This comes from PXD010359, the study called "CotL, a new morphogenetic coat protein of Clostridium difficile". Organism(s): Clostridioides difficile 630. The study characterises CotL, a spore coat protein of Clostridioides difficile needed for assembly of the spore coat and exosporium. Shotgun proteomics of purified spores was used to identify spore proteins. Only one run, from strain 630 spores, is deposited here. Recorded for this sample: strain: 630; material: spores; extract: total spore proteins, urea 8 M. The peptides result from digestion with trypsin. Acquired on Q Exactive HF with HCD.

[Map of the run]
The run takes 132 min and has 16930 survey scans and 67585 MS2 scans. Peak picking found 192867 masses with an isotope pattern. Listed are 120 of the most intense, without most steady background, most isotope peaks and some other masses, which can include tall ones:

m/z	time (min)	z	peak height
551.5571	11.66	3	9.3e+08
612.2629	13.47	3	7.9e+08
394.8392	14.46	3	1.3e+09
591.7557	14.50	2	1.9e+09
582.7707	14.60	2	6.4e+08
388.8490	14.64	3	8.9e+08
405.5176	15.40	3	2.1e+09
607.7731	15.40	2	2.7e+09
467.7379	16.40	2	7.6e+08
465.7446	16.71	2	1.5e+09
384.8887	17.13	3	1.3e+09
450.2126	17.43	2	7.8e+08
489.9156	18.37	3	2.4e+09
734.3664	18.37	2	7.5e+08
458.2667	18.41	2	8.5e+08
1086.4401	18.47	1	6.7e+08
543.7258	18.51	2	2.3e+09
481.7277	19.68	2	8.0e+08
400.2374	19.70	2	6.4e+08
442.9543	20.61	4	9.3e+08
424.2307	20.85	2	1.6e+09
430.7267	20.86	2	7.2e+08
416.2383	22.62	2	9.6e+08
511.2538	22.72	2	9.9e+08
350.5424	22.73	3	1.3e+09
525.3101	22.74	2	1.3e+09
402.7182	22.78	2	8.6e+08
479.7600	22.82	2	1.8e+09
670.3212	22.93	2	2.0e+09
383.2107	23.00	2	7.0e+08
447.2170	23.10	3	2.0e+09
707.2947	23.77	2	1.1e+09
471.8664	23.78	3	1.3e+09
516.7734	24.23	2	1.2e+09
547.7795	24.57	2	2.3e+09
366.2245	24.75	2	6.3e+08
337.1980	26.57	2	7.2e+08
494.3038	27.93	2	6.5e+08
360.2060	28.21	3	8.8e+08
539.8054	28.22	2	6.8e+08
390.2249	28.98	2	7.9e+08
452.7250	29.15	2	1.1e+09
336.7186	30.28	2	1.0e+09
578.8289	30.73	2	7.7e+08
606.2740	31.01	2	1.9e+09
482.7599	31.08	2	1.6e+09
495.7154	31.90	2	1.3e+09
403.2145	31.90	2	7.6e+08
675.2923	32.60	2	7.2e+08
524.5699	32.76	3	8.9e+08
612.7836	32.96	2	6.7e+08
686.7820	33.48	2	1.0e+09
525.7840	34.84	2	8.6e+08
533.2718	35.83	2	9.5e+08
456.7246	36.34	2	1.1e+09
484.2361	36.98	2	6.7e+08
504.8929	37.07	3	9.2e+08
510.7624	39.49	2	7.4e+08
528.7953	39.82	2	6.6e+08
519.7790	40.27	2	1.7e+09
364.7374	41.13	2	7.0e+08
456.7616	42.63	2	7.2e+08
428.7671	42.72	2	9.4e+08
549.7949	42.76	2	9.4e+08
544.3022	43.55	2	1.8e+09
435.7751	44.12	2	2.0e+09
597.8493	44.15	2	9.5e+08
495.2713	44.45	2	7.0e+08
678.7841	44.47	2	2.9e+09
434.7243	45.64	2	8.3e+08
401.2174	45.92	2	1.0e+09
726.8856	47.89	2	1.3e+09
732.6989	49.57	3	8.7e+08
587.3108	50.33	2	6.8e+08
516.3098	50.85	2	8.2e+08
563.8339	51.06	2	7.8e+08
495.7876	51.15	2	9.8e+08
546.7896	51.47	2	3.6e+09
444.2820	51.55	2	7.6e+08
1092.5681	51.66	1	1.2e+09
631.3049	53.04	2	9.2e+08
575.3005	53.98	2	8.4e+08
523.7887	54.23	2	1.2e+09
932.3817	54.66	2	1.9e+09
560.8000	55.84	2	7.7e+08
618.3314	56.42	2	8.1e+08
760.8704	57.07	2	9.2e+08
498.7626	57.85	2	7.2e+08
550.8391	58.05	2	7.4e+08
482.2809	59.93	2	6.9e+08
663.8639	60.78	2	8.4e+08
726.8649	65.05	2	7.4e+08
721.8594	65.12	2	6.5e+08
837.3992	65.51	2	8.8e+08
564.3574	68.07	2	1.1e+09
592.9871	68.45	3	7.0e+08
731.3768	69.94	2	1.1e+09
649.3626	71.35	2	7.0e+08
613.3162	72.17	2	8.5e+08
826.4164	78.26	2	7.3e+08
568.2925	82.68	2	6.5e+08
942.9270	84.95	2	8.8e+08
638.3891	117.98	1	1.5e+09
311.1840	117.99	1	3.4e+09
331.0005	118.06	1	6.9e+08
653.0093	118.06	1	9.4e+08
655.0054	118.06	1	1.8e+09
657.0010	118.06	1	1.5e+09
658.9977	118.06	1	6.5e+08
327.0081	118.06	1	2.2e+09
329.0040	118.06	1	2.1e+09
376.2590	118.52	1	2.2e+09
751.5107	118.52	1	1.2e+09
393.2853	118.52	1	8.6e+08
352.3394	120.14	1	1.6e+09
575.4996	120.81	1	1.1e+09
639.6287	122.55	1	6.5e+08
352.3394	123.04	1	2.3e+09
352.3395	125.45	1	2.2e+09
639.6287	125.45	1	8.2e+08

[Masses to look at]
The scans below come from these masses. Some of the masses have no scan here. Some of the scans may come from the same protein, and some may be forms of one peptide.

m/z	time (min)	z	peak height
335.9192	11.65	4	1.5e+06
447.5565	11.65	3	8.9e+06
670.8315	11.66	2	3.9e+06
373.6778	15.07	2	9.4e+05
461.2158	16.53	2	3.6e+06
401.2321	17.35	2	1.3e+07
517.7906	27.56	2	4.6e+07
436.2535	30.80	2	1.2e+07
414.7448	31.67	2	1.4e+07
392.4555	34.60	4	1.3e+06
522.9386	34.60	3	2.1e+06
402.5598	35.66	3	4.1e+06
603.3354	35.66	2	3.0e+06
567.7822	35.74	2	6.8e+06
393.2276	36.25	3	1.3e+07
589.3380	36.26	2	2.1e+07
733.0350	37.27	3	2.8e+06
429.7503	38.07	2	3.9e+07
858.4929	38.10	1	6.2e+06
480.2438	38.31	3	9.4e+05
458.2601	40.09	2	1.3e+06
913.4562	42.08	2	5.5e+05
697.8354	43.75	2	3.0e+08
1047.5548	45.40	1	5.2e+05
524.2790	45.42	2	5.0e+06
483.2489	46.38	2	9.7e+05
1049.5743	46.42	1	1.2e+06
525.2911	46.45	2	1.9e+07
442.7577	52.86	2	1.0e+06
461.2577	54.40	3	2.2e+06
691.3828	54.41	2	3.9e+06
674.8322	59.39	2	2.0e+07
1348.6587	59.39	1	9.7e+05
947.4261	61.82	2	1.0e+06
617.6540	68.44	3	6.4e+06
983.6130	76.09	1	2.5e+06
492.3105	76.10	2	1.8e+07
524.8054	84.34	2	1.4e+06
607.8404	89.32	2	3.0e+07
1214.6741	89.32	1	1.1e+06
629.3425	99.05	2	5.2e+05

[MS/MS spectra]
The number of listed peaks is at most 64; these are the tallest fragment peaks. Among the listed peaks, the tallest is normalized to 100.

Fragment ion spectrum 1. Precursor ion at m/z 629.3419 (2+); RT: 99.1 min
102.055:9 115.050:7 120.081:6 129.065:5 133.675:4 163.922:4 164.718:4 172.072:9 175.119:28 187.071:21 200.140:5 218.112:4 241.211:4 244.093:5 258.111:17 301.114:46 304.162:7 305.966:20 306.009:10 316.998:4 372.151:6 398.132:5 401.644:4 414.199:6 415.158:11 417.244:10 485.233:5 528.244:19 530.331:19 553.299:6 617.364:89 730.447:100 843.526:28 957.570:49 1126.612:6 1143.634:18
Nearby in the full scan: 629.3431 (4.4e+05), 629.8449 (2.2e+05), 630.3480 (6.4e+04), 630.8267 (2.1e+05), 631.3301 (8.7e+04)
Top hit: (carb)-AGENLLSLLER - 90%
Peak assignments: 730.447 y6, 617.364 y5, 957.570 y8, 301.114 b3, 175.119 y1, 843.526 y7, 187.071 int GE, 528.244 b5, 530.331 y4, 1143.634 y10, 415.158 b4, 417.244 y3, 172.072 b2, 102.055 E immonium, 304.162 y2, 115.050 b1, 414.199 int GENL, 1126.612 y10-NH3, 398.132 b4-NH3, 244.093 int EN

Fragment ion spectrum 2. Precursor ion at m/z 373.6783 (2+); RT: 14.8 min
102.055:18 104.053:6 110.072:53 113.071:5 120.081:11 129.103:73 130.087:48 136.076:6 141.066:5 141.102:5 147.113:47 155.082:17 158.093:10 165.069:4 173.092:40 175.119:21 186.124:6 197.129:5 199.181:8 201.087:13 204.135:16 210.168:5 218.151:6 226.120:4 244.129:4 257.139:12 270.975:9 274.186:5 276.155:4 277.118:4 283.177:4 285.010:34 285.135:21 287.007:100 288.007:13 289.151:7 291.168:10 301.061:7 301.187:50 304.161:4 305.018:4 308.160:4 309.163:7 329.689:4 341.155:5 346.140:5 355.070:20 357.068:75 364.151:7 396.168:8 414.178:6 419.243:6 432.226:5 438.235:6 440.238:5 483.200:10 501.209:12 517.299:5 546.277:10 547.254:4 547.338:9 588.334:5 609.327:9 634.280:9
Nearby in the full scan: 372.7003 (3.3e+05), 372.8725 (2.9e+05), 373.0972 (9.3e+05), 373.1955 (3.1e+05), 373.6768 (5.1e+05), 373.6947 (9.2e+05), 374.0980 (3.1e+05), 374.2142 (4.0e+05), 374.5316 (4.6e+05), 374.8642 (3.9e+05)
Top hit: AENMPGK - 99%
Peak assignments: 129.103 y1-H2O, 301.187 y3, 130.087 y1-NH3, 147.113 y1, 173.092 a2, 102.055 E immonium, 204.135 y2, 201.087 b2, 546.277 y5, 186.124 y2-H2O, 104.053 M immonium, 432.226 y4, 283.177 y3-H2O

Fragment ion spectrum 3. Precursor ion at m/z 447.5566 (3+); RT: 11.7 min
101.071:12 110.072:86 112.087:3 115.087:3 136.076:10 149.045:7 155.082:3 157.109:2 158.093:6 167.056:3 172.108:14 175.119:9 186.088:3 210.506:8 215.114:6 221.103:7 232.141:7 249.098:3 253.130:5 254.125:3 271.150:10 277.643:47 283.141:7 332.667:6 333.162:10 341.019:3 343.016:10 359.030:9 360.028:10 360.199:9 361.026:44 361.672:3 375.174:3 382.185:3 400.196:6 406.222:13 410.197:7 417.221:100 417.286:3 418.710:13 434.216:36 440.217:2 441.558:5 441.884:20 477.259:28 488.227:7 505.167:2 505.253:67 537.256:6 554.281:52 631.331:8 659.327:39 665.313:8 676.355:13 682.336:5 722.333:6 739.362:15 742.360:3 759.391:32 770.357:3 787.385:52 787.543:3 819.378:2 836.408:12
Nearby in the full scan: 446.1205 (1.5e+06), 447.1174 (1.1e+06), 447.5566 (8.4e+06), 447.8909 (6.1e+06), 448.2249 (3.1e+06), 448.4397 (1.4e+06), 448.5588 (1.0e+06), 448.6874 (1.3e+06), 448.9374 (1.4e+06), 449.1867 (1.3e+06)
Top hit: RNYAPGQHGQGR - 99%
Peak assignments: 417.221 y4, 110.072 H immonium, 505.253 b4, 787.385 b7, 554.281 y5, 277.643 y5^2, 659.327 b6, 434.216 b3, 759.391 a7, 477.259 a4, 441.884 prec-NH3^3, 739.362 y7, 418.710 y8^2, 406.222 a3, 836.408 y8, 101.071 Q immonium, 333.162 y6-NH3^2, 136.076 Y immonium, 271.150 b2, 360.199 y3, 175.119 y1, 631.331 a6, 665.313 y6-NH3, 410.197 y8-NH3^2, 283.141 int PGQ, 232.141 y2, 488.227 b4-NH3, 215.114 y2-NH3, 158.093 y1-NH3, 722.333 y7-NH3, 400.196 y4-NH3, 537.256 y5-NH3, 441.558 prec-H2O^3, 682.336 y6, 253.130 b4^2, 770.357 b7-NH3, 112.087 R-NH3 immonium, 254.125 b2-NH3, 361.672 y7-NH3^2, 186.088 int GQ, 155.082 int PG, 157.109 y1-H2O

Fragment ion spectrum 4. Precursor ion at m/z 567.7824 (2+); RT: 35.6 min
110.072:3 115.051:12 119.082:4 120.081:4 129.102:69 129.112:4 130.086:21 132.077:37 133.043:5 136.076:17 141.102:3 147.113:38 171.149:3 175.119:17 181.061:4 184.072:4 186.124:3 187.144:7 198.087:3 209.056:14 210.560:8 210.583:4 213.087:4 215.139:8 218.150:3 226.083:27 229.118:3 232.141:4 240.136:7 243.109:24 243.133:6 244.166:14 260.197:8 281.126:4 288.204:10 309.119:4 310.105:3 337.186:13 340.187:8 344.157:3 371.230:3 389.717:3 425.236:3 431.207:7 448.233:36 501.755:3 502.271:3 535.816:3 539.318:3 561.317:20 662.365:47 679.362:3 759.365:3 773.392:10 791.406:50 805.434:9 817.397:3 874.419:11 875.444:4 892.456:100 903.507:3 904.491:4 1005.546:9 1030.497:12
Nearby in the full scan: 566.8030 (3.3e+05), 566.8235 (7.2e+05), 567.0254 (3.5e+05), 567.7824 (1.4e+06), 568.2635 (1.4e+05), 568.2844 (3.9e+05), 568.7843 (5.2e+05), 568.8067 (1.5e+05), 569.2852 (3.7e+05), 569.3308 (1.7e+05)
Top hit: NQTETIC(cam)LR - 99%
Peak assignments: 892.456 y7, 791.406 y6, 662.365 y5, 448.233 y3, 226.083 b2-NH3, 243.109 b2, 561.317 y4, 175.119 y1, 288.204 y2, 773.392 y6-H2O, 215.139 int TI, 431.207 y3-NH3, 187.144 int TI-CO, 133.043 C(cam) immonium, 129.112 R immonium, 501.755 y8-H2O^2, 344.157 b3

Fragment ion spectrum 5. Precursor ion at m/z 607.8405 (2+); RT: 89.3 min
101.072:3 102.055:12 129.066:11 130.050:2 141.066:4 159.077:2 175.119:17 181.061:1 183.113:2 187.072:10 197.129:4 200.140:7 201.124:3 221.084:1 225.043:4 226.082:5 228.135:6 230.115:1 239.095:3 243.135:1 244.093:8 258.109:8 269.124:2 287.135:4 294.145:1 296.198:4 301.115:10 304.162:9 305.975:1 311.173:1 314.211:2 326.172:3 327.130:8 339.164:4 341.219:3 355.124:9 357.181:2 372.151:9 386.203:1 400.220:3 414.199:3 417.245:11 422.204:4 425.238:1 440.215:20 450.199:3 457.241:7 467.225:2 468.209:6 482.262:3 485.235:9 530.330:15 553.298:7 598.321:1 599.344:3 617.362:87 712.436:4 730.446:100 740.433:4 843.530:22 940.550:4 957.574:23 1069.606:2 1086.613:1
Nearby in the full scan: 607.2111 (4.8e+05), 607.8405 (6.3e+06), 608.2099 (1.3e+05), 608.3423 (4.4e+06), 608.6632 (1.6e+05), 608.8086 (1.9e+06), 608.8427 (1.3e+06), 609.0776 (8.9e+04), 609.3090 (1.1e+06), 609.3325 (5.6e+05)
Relative to scan 1, the neutral mass is about 43.00 Da lighter. The peaks in common include scan 1's y1, y2, y3, y4, y5, y6, y7 and y8. Shifted by that mass: scan 1's b2 to 129.066, b3 to 258.109, b4 to 372.151, b5 to 485.235.
Top hit: AGENLLSLLER - 99%
Peak assignments: 730.446 y6, 617.362 y5, 957.574 y8, 843.530 y7, 175.119 y1, 530.330 y4, 102.055 E immonium, 417.245 y3, 129.066 b2, 187.072 int GE, 301.115 int GEN, 355.124 b4-NH3, 485.235 b5, 304.162 y2, 372.151 b4, 244.093 int EN, 258.109 b3, 457.241 a5, 200.140 int NL-CO, 468.209 b5-NH3, 228.135 int NL, 226.082 int EN-H2O, 712.436 y6-H2O, 940.550 y8-NH3, 287.135 y2-NH3, 414.199 int GENL, 400.220 y3-NH3, 341.219 int NLL, 101.072 a2, 201.124 int LS, 183.113 int LS-H2O, 159.077 int GE-CO, 467.225 b5-H2O, 1086.613 y9, 598.321 b6, 243.135 int LE, 230.115 a3

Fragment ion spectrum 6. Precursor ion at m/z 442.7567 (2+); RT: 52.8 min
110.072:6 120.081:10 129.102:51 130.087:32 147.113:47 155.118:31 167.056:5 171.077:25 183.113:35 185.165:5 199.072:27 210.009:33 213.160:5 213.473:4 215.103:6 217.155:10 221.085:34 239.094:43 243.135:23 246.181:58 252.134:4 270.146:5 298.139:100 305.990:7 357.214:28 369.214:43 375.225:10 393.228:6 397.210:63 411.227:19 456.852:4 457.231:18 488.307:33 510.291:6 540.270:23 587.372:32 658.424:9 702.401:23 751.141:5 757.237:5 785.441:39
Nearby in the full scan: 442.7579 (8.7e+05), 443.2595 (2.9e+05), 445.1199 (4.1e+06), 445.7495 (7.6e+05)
Top hit: not identified

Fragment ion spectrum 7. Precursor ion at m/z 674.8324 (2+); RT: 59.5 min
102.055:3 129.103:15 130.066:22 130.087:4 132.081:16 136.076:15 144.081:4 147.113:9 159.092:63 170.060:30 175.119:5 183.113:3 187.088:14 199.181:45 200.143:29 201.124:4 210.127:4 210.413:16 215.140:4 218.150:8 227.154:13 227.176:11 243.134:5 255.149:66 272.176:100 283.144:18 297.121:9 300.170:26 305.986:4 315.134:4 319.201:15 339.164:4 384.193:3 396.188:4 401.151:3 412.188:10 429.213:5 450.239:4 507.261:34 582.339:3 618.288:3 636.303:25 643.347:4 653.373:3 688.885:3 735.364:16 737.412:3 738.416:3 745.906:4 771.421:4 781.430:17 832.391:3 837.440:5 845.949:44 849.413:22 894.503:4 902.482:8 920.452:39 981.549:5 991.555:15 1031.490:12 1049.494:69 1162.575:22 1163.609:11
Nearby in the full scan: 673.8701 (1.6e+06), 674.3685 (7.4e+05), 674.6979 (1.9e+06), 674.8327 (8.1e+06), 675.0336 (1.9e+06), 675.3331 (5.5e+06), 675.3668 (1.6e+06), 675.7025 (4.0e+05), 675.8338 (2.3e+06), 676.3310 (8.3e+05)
Top hit: WLEANVEGMTAK - 99%
Peak assignments: 272.176 a2, 1049.494 y10, 159.092 W immonium, 920.452 y9, 507.261 y5, 300.170 b2, 636.303 y6, 849.413 y8, 1162.575 y11, 319.201 y3, 129.103 y1-H2O, 1031.490 y10-H2O, 147.113 y1, 218.150 y2, 243.134 int LE, 429.213 b3, 215.140 int LE-CO, 130.087 y1-NH3, 450.239 y4, 201.124 y2-NH3, 618.288 y6-H2O, 102.055 E immonium, 832.391 y8-NH3

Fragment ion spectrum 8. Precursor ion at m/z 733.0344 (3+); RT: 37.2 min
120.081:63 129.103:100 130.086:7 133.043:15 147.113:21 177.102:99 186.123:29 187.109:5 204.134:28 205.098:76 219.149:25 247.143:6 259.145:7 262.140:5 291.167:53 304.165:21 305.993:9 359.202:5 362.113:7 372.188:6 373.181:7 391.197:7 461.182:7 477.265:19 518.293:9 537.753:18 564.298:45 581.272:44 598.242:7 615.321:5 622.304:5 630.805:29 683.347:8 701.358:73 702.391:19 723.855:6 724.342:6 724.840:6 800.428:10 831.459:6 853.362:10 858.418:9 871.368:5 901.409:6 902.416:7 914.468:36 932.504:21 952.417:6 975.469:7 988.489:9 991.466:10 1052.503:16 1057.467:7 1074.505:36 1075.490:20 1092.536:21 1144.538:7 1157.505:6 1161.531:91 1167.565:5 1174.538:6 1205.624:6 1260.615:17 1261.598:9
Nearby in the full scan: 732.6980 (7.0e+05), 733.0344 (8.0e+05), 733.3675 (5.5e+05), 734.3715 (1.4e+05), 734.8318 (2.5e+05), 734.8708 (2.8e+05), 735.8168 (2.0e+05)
Top hit: FVKEQTEEIC(cam)TEAIKQDK as its M+1 isotope - 90%
Peak assignments: 129.103 y1-H2O, 120.081 F immonium, 1074.505 y9-H2O, 219.149 a2, 1092.536 y9, 147.113 y1, 932.504 y8, 1075.490 y9-NH3, 133.043 C(cam) immonium, 991.466 b8, 518.293 y4, 130.086 y1-NH3, 902.416 y15-H2O^2, 975.469 y16^2, 372.188 y3-H2O, 831.459 y7, 247.143 b2, 723.855 y12-NH3^2, 1205.624 y10, 262.140 y2, 615.321 b5-NH3

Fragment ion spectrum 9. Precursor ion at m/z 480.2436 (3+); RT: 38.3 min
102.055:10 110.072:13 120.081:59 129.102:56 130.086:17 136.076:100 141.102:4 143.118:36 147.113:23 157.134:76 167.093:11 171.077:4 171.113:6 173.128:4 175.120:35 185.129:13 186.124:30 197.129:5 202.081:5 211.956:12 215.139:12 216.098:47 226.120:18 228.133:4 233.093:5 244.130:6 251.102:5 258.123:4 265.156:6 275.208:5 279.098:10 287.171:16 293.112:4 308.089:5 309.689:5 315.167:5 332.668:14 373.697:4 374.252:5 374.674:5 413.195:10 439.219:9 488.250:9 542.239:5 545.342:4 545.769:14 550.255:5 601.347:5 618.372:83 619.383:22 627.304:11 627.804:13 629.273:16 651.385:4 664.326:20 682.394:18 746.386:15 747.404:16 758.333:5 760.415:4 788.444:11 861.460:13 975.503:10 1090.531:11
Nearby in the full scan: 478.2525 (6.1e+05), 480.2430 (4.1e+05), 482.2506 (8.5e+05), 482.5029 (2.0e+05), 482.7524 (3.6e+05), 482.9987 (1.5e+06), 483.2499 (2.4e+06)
Top hit: ALYDNNEPFAKR as its M+1 isotope - 99%
Peak assignments: 136.076 Y immonium, 618.372 y5, 157.134 a2, 120.081 F immonium, 175.120 y1, 545.769 y9^2, 627.804 y10^2+i, 861.460 y7, 185.129 b2, 1090.531 y9, 627.304 y10^2, 975.503 y8, 102.055 E immonium, 279.098 int YD, 488.250 y8^2, 309.689 y5^2, 374.252 y3, 251.102 int YD-CO, 601.347 y5-NH3

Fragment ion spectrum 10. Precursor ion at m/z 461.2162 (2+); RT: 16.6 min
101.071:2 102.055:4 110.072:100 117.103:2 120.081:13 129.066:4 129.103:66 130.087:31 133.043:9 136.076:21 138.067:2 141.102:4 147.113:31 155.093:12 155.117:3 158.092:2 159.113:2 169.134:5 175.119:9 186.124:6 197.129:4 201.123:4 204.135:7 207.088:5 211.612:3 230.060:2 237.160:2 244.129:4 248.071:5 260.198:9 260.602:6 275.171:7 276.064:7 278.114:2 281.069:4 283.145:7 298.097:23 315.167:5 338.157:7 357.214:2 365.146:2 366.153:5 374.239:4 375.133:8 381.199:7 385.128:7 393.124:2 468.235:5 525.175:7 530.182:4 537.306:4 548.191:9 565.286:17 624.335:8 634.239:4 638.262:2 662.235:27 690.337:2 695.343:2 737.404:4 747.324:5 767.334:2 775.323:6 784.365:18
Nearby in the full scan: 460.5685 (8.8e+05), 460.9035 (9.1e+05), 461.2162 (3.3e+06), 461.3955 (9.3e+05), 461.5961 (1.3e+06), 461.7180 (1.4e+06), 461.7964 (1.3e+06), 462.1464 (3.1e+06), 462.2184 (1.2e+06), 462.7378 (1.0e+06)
Top hit: HC(cam)SYNLK - 99%
Peak assignments: 110.072 H immonium, 129.103 y1-H2O, 130.087 y1-NH3, 147.113 y1, 662.235 b5, 298.097 b2, 136.076 Y immonium, 784.365 y6, 260.198 y2, 548.191 b4, 133.043 C(cam) immonium, 624.335 y5, 525.175 int C(cam)SYN, 385.128 b3, 775.323 b6, 248.071 int C(cam)S, 747.324 a6, 374.239 y3, 634.239 a5, 530.182 b4-H2O, 537.306 y4, 278.114 int YN, 357.214 y3-NH3, 767.334 y6-NH3, 365.146 int SYN, 230.060 int C(cam)S-H2O

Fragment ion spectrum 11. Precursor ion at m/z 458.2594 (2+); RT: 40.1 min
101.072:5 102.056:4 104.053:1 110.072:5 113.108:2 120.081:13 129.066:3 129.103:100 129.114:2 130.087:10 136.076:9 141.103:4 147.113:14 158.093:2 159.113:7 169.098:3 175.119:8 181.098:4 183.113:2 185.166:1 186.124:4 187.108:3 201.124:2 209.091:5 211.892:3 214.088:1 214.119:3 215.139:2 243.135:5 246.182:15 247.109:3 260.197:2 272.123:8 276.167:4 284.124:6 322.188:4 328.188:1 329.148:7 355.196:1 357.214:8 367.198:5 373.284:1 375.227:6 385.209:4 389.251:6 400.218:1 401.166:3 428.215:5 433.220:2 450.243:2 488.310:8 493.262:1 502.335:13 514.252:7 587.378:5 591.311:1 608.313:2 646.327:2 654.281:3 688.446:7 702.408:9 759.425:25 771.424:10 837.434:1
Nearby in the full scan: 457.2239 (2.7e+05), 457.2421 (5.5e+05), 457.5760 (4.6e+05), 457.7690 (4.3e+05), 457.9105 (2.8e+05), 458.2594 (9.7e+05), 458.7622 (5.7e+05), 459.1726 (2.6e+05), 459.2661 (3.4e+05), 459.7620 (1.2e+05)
Top hit: (cam)-VGDVIEVK - 90%
Peak assignments: 129.103 a1, 759.425 y7, 246.182 y2, 147.113 y1, 130.087 y1-NH3, 702.408 y6, 488.310 y4, 357.214 y3-H2O, 272.123 int GDV, 329.148 b3, 375.227 y3, 243.135 int IE, 587.378 y5, 428.215 b4, 102.056 E immonium, 186.124 a2, 385.209 int GDVI, 214.119 b2, 215.139 int IE-CO, 328.188 int DVI, 400.218 a4

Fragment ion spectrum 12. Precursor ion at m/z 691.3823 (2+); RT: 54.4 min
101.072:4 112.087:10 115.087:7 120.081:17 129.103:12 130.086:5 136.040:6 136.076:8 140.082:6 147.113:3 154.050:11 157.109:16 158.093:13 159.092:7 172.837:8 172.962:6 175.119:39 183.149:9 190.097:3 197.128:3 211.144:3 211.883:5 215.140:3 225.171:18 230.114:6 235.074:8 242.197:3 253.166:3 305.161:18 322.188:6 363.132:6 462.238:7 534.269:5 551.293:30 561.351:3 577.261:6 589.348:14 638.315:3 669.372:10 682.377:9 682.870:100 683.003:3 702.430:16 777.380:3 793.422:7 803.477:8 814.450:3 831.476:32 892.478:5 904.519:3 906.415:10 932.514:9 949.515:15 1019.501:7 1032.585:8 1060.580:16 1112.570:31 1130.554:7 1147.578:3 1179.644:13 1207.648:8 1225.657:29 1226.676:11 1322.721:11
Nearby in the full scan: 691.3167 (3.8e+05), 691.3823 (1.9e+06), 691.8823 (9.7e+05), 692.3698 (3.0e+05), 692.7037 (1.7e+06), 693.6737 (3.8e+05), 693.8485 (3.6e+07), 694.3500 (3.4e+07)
Top hit: RIYGVLETQFR - 99%
Peak assignments: 682.870 prec-NH3^2, 175.119 y1, 831.476 b7, 1112.570 y9, 551.293 y4, 1225.657 y10, 305.161 y2-NH3, 120.081 F immonium, 1060.580 b9, 157.109 y1-H2O, 702.430 b6, 949.515 y8, 589.348 b5, 158.093 y1-NH3, 112.087 R-NH3 immonium, 682.377 prec-H2O^2, 932.514 b8, 1207.648 b10, 136.076 Y immonium, 803.477 a7, 1032.585 a9, 793.422 y6, 230.114 int TQ, 322.188 y2, 892.478 y7, 534.269 y4-NH3, 101.072 Q immonium, 814.450 b7-NH3, 561.351 a5, 242.197 a2, 253.166 b2-NH3
Likely co-fragmented peptide: SM(ox)QLESIDWEK, 2+, precursor 691.32. Ions: 147.113 y1, 235.074 b2, 363.132 b3, 462.238 y3, 577.261 y4, 777.380 y6, 906.415 y7, 1019.501 y8

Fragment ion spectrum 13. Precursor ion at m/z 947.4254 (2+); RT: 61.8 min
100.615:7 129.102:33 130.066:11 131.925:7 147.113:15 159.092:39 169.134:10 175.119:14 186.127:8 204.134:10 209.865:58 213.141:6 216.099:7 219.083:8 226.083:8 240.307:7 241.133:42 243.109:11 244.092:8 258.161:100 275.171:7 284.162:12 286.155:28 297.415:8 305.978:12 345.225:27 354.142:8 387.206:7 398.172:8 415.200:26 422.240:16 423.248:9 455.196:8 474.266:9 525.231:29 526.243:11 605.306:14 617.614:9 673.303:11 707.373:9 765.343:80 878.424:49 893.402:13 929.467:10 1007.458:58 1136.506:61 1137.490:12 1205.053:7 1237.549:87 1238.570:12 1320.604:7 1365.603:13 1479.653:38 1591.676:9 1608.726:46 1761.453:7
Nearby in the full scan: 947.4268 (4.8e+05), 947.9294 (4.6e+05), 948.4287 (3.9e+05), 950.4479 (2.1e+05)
Top hit: WVENQTEEIC(cam)MEAVR - 99%
Peak assignments: 258.161 a2, 1237.549 y10, 765.343 y6, 1136.506 y9, 1007.458 y8, 878.424 y7, 159.092 W immonium, 1479.653 y12, 286.155 b2, 345.225 y3, 415.200 b3, 175.119 y1, 605.306 y5, 1365.603 y11, 243.109 int NQ, 1591.676 y13-NH3, 474.266 y4, 244.092 int EN, 226.083 int EN-H2O, 387.206 a3, 216.099 int EN-CO

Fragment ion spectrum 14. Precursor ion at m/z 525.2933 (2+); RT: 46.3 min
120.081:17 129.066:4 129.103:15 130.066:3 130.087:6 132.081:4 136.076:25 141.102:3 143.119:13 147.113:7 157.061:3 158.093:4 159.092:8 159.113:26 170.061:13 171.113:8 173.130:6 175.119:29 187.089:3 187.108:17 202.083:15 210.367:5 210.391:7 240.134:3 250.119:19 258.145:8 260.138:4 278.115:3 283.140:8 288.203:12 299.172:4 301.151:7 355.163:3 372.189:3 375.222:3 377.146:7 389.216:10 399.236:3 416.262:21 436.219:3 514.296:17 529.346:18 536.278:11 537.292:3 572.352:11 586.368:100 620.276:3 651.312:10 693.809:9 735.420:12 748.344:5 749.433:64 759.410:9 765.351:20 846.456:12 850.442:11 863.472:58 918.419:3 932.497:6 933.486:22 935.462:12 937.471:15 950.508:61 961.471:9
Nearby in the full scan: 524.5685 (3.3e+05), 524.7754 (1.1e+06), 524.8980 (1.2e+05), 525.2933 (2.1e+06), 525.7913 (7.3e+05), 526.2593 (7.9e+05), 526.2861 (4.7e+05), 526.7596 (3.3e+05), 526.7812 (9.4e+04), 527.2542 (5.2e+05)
Top hit: VSNYGLQLR - 90%
Peak assignments: 586.368 y5, 749.433 y6, 950.508 y8, 863.472 y7, 175.119 y1, 159.113 a2, 136.076 Y immonium, 933.486 y8-NH3, 416.262 y3, 250.119 int NY-CO, 529.346 y4, 187.108 b2, 202.083 int SN, 143.119 int GL-CO, 288.203 y2, 846.456 y7-NH3, 283.140 b3-H2O, 171.113 int GL, 301.151 b3, 932.497 y8-H2O, 158.093 y1-NH3, 299.172 int GLQ, 399.236 y3-NH3, 278.115 int NY, 375.222 y6^2

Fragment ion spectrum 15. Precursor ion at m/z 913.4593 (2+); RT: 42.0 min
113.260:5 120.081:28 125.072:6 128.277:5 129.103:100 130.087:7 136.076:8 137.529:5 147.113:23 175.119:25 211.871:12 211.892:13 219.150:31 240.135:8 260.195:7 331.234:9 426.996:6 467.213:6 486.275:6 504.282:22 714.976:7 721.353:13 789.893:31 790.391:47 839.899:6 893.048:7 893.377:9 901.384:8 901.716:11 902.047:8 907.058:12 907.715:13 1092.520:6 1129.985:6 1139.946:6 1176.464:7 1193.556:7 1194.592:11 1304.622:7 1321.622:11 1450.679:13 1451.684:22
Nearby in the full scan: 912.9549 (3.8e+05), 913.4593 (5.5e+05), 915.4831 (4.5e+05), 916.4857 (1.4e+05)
Top hit: FVKEQTEEIC(cam)TEAIK as its M+1 isotope - 99%
Peak assignments: 129.103 y1-H2O, 790.391 y13^2+i, 219.150 a2, 789.893 y13^2, 120.081 F immonium, 147.113 y1, 504.282 b4, 1451.684 y12+i, 721.353 y6, 1450.679 y12, 1321.622 y11, 331.234 y3, 1193.556 y10, 1304.622 y11-NH3, 260.195 y2, 130.087 y1-NH3, 839.899 b14^2, 486.275 b4-H2O, 1092.520 y9

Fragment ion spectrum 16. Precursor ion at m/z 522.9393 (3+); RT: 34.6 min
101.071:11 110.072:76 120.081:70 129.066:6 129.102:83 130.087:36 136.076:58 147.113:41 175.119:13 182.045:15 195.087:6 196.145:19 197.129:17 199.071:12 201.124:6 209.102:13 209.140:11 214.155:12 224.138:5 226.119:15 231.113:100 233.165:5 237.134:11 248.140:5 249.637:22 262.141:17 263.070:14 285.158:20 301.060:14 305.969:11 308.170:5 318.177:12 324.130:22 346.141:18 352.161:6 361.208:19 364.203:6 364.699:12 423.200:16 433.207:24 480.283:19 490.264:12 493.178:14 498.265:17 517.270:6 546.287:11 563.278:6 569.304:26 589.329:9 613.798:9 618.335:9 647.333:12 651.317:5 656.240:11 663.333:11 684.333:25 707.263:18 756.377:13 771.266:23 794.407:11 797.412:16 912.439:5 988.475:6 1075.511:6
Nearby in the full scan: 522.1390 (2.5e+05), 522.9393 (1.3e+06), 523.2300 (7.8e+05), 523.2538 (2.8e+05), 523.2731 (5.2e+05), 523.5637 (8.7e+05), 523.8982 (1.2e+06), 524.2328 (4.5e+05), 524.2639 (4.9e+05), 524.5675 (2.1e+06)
Top hit: QLVTHGHFTLN(deam)GNK - 90% or QLVTHGHFTLNGN(deam)K - 5%
Peak assignments under the best match: 129.102 y1-H2O, 110.072 H immonium, 120.081 F immonium, 147.113 y1, 130.087 y1-NH3, 433.207 y4, 756.377 b7-NH3, 214.155 a2, 318.177 y3, 647.333 y6, 663.333 y12^2, 546.287 y5, 101.071 a1, 794.407 y7, 613.798 y11^2, 618.335 b6-H2O, 988.475 y9, 563.278 y10^2, 517.270 prec-NH3^3, 224.138 b2-H2O

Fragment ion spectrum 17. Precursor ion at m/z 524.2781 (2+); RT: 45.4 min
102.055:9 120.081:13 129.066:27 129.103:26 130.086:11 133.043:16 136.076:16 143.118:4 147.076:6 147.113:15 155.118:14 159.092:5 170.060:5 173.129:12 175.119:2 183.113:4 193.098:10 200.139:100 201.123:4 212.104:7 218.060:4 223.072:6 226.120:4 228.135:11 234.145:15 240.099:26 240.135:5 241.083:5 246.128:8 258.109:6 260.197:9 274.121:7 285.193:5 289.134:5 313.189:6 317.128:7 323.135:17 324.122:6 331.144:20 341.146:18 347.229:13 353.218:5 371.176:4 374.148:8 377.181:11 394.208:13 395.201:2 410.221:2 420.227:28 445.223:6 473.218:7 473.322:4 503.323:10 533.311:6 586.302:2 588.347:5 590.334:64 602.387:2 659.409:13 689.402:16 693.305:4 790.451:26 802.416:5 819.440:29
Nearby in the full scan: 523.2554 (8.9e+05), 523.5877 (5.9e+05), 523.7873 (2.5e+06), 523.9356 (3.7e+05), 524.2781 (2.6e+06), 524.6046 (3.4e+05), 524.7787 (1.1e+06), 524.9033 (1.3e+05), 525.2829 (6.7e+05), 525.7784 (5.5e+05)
Top hit: EQTVGIC(cam)LK - 99%
Peak assignments: 590.334 y5, 420.227 y3, 240.099 b2-H2O, 129.103 y1-H2O, 790.451 y7, 331.144 int GIC(cam), 341.146 b3-H2O, 689.402 y6, 133.043 C(cam) immonium, 147.113 y1, 130.086 y1-NH3, 102.055 a1, 260.197 y2, 533.311 y4, 258.109 b2, 241.083 b2-NH3

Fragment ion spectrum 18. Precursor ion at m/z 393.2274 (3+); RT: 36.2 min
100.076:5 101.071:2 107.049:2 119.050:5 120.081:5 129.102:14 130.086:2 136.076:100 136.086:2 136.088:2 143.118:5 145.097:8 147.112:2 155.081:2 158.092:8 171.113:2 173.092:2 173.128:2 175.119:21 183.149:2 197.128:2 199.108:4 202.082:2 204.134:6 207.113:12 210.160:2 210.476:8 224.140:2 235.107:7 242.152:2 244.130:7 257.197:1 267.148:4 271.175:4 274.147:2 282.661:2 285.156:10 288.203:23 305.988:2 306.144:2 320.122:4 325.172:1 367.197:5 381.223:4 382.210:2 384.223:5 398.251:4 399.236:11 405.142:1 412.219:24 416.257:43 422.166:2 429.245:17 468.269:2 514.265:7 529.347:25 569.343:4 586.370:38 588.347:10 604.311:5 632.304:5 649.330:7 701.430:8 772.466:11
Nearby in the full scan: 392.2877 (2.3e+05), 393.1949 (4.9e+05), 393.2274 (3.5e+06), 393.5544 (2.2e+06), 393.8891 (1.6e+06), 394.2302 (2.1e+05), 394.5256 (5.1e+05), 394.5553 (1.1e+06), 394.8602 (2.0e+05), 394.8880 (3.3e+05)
Relative to scan 14, the neutral mass is about 128.09 Da heavier. The peaks in common include that scan's y1, y2, y3, y4 and y5. Shifted by that mass: that scan's b3 to 429.245 (b4 here).
Top hit: KVSNYGLQLR - 99%
Peak assignments: 136.076 Y immonium, 416.257 y3, 586.370 y5, 529.347 y4, 412.219 b4-NH3, 288.203 y2, 175.119 y1, 429.245 b4, 399.236 y3-NH3, 158.092 y1-NH3, 649.330 b6, 143.118 int GL-CO, 632.304 b6-NH3, 398.251 y3-H2O, 569.343 y5-NH3, 271.175 y2-NH3, 101.071 Q immonium, 171.113 int GL, 210.160 b2-H2O, 242.152 int LQ, 202.082 int SN, 422.166 int SNYG, 325.172 b6^2
Likely co-fragmented peptide: ATAYALGDIRK, 3+, precursor 393.55. Ions: 147.112 y1, 173.092 b2, 244.130 b3, 588.347 y5, 701.430 y6, 772.466 y7

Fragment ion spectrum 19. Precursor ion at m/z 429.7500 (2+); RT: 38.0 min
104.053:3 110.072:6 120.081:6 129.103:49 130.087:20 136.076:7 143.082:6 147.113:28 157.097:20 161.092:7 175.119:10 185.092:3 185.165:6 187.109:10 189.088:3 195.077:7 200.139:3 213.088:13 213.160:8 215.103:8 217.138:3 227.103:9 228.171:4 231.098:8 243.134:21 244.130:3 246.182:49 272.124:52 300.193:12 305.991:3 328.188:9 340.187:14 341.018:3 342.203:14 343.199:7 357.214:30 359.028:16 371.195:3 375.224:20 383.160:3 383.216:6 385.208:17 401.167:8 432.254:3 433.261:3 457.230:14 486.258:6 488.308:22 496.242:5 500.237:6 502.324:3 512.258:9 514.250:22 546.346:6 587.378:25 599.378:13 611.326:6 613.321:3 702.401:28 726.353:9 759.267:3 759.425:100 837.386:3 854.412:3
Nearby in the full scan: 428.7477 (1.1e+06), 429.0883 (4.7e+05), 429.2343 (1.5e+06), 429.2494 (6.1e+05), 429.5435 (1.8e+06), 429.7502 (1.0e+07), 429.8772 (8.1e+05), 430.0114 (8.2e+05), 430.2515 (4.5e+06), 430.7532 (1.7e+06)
Against scan 11, this peptide measures about 57.02 Da lighter. Recurring here: scan 11's y1, y2, y3, y4, y5, y6 and y7. Moved by the same mass: scan 11's b2 to 157.097, b3 to 272.124, b4 to 371.195.
Top hit: VGDVIEVK - 99%
Peak assignments: 759.425 y7, 272.124 b3, 129.103 a2, 246.182 y2, 357.214 y3-H2O, 702.401 y6, 147.113 y1, 587.378 y5, 488.308 y4, 243.134 int IE, 157.097 b2, 375.224 y3, 130.087 y1-NH3, 385.208 int GDVI, 457.230 int DVIE, 342.203 int VIE, 187.109 int DV-CO, 328.188 int DVI, 213.160 int VI, 215.103 int DV, 343.199 a4, 185.165 int VI-CO, 228.171 y2-H2O, 244.130 a3, 613.321 b6, 371.195 b4

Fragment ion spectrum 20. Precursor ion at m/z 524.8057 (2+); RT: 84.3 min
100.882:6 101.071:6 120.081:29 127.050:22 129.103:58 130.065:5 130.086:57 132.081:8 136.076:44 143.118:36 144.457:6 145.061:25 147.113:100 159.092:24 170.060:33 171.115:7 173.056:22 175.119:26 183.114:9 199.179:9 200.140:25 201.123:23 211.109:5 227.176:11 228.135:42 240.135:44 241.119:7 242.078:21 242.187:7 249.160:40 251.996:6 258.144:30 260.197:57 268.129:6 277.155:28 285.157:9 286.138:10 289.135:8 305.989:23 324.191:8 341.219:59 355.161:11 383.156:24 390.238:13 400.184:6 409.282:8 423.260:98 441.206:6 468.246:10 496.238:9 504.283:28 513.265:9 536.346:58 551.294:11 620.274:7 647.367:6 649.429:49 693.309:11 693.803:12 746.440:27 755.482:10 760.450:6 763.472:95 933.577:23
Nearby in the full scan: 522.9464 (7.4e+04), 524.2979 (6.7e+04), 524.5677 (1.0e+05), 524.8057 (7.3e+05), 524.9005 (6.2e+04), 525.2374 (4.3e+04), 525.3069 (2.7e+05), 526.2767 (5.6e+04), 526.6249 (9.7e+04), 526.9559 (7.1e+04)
Top hit: N(deam)GLNLIYIK - 99%
Peak assignments: 147.113 y1, 423.260 y3, 763.472 y6, 341.219 int LNL, 536.346 y4, 129.103 y1-H2O, 260.197 y2, 130.086 y1-NH3, 649.429 y5, 136.076 Y immonium, 228.135 int LN, 249.160 int IY-CO, 143.118 int GL-CO, 258.144 a3, 277.155 int IY, 504.283 int NLIY, 746.440 y6-NH3, 145.061 a2, 200.140 int LN-CO, 383.156 b4-NH3, 933.577 y8, 173.056 b2, 390.238 int LIY, 227.176 int LI, 286.138 b3, 496.238 b5-NH3, 285.157 int GLN, 513.265 b5, 199.179 int LI-CO, 171.115 int GL, 242.187 y2-H2O, 268.129 b3-H2O, 400.184 b4

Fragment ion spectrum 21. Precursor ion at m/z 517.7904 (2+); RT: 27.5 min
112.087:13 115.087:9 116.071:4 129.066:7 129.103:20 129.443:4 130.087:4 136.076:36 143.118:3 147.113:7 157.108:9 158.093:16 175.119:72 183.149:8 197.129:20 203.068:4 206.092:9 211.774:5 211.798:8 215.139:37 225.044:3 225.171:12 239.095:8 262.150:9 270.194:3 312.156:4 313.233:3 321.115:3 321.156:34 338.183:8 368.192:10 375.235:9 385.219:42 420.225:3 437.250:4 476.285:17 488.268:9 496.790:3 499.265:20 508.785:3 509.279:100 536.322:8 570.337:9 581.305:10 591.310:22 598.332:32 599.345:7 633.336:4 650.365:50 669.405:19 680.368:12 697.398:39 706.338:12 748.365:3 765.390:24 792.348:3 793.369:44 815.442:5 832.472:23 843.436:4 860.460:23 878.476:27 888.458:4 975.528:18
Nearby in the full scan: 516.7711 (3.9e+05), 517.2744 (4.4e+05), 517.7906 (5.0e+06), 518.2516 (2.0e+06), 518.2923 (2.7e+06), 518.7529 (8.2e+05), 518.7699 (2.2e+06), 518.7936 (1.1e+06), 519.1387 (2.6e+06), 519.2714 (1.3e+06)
Top hit: RLDNVVYR - 99%
Peak assignments: 509.279 prec-NH3^2, 175.119 y1, 650.365 y5, 385.219 b3, 697.398 b6, 136.076 Y immonium, 321.156 y2-NH3, 598.332 b5, 878.476 y7, 765.390 y6, 860.460 b7, 832.472 a7, 499.265 b4, 669.405 a6, 158.093 y1-NH3, 112.087 R-NH3 immonium, 680.368 b6-NH3, 368.192 b3-NH3, 581.305 b5-NH3, 570.337 a5, 157.108 y1-H2O, 338.183 y2, 536.322 y4, 437.250 y3, 633.336 y5-NH3, 843.436 b7-NH3, 748.365 y6-NH3, 420.225 y3-NH3, 508.785 prec-H2O^2, 270.194 b2
Likely co-fragmented peptide: EISDDTLSR, 2+, precursor 518.25. Ions: 262.150 y2, 375.235 y3, 476.285 y4, 591.310 y5, 706.338 y6, 793.369 y7

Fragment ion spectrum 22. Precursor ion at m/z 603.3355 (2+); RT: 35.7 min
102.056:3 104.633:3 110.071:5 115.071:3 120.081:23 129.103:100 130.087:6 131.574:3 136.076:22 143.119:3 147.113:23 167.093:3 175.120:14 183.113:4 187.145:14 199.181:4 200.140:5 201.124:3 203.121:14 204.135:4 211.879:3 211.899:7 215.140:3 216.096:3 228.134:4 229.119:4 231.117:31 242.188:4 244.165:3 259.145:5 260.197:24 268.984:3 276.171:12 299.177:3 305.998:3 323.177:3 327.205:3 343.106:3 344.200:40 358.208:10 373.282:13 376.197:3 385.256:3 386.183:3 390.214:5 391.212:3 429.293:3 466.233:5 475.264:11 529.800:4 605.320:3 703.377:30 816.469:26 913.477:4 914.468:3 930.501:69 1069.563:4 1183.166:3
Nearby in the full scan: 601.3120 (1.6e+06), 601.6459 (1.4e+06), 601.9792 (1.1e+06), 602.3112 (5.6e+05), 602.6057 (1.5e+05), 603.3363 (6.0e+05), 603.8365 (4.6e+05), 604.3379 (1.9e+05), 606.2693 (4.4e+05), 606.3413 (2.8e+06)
Top hit: FKNLVEVNSR - 99%
Peak assignments: 930.501 y8, 703.377 y6, 816.469 y7, 120.081 F immonium, 175.120 y1, 276.171 b2, 475.264 y4, 390.214 b3, 259.145 b2-NH3, 913.477 y8-NH3, 529.800 y9^2, 327.205 int NLV, 102.056 E immonium, 376.197 y3

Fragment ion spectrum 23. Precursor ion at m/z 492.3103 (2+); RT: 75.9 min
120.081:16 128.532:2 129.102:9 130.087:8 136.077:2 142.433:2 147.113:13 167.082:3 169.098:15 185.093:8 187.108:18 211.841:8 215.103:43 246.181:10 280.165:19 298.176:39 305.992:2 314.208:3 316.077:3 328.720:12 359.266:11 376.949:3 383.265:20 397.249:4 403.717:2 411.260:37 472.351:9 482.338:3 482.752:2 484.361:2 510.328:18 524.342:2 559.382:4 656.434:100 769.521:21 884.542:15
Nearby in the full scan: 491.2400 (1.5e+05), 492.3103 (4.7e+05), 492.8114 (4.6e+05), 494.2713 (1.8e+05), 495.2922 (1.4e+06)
Top hit: VDIPSLIVK - 99%
Peak assignments: 656.434 y6, 215.103 b2, 298.176 int IPS, 411.260 int IPSL, 769.521 y7, 280.165 int IPS-H2O, 187.108 a2, 510.328 int PSLIV, 884.542 y8, 147.113 y1, 328.720 y6^2, 359.266 y3, 246.181 y2, 129.102 y1-H2O, 472.351 y4, 185.093 int PS, 130.087 y1-NH3, 559.382 y5, 167.082 int PS-H2O, 314.208 int SLI

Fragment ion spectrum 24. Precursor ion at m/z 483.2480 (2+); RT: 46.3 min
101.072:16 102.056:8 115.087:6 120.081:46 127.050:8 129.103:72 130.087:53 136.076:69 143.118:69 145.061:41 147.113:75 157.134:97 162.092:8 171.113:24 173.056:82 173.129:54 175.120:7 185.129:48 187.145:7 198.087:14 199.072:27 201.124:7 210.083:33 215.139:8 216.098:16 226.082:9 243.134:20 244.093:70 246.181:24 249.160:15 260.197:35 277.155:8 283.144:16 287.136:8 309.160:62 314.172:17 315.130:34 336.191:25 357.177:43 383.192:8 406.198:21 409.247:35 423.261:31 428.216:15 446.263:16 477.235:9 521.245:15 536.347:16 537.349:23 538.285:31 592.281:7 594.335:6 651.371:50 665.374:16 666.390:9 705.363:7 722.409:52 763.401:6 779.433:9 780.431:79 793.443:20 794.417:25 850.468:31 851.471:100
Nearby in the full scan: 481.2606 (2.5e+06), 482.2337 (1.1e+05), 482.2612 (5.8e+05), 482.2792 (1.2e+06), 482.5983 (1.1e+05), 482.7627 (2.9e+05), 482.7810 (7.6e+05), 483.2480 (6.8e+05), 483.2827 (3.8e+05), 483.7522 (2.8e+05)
Top hit: N(deam)GAALEYVK - 99%
Peak assignments: 173.056 b2, 147.113 y1, 129.103 y1-H2O, 244.093 b3, 136.076 Y immonium, 130.087 y1-NH3, 722.409 y6, 651.371 y5, 145.061 a2, 409.247 y3, 315.130 b4, 850.468 y8, 538.285 y4, 246.181 y2, 406.198 int LEY, 793.443 y7, 314.172 int ALE, 216.098 a3, 428.216 b5, 226.082 b3-H2O, 477.235 int ALEY, 102.056 E immonium, 287.136 a4

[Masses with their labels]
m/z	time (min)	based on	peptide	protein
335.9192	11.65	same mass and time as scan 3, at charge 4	RNYAPGQHGQGR	rpsD
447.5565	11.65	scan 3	RNYAPGQHGQGR	rpsD
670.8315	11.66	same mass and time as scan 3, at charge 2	RNYAPGQHGQGR	rpsD
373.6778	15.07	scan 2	AENMPGK	rpsD
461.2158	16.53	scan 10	HC(cam)SYNLK	DUF4116 domain-containing protein (Q18A04)
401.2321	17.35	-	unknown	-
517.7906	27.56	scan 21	RLDNVVYR	rpsD
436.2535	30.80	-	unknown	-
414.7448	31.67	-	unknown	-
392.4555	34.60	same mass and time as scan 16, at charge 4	QLVTHGHFTLN(deam)GNK (site uncertain)	rpsD
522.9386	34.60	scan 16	QLVTHGHFTLN(deam)GNK (site uncertain)	rpsD
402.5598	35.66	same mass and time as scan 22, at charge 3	FKNLVEVNSR	rpsD
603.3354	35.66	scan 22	FKNLVEVNSR	rpsD
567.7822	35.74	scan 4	NQTETIC(cam)LR	DUF4116 domain-containing protein (Q18A04)
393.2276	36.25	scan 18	KVSNYGLQLR	rpsD
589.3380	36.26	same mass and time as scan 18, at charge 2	KVSNYGLQLR	rpsD
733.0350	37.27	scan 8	FVKEQTEEIC(cam)TEAIKQDK as its M+1 isotope	DUF4116 domain-containing protein (Q18A04)
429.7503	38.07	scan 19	VGDVIEVK	rpsD
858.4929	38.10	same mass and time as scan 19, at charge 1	VGDVIEVK	rpsD
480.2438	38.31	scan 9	ALYDNNEPFAKR as its M+1 isotope	DUF4116 domain-containing protein (Q18A04)
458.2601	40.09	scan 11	(cam)-VGDVIEVK	rpsD
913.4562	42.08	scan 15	FVKEQTEEIC(cam)TEAIK as its M+1 isotope	DUF4116 domain-containing protein (Q18A04)
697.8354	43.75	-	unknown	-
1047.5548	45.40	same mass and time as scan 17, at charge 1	EQTVGIC(cam)LK	DUF4116 domain-containing protein (Q18A04)
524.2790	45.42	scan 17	EQTVGIC(cam)LK	DUF4116 domain-containing protein (Q18A04)
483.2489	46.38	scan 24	N(deam)GAALEYVK	DUF4116 domain-containing protein (Q18A04)
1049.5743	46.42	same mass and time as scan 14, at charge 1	VSNYGLQLR	rpsD
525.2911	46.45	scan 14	VSNYGLQLR	rpsD
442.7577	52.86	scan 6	unknown	-
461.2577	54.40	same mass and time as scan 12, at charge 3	RIYGVLETQFR	rpsD
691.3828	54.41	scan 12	RIYGVLETQFR	rpsD
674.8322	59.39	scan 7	WLEANVEGMTAK	rpsD
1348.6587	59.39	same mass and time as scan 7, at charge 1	WLEANVEGMTAK	rpsD
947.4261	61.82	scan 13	WVENQTEEIC(cam)MEAVR	DUF4116 domain-containing protein (Q18A04)
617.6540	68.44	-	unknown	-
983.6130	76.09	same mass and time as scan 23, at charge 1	VDIPSLIVK	rpsD
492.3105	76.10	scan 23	VDIPSLIVK	rpsD
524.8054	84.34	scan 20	N(deam)GLNLIYIK	DUF4116 domain-containing protein (Q18A04)
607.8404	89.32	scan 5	AGENLLSLLER	rpsD
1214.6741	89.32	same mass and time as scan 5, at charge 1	AGENLLSLLER	rpsD
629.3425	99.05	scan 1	(carb)-AGENLLSLLER	rpsD

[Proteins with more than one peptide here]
- Scans 1, 2, 3, 5, 7, 11, 12, 14, 16, 18, 19, 21, 22 and 23: 12 peptides of Small ribosomal subunit protein uS4 (rpsD, Q18CI6). These scans cover residues 36-47, 49-58, 65-75, 81-106, 118-148, 157-166 and 171-182 of its 207 residues.
- Scans 4, 8, 9, 10, 13, 15, 17, 20 and 24: 9 peptides of DUF4116 domain-containing protein (CD630_08090, Q18A04). These scans cover residues 32-40, 120-128, 163-184, 195-203, 217-225, 236-253 and 268-279 of its 336 residues.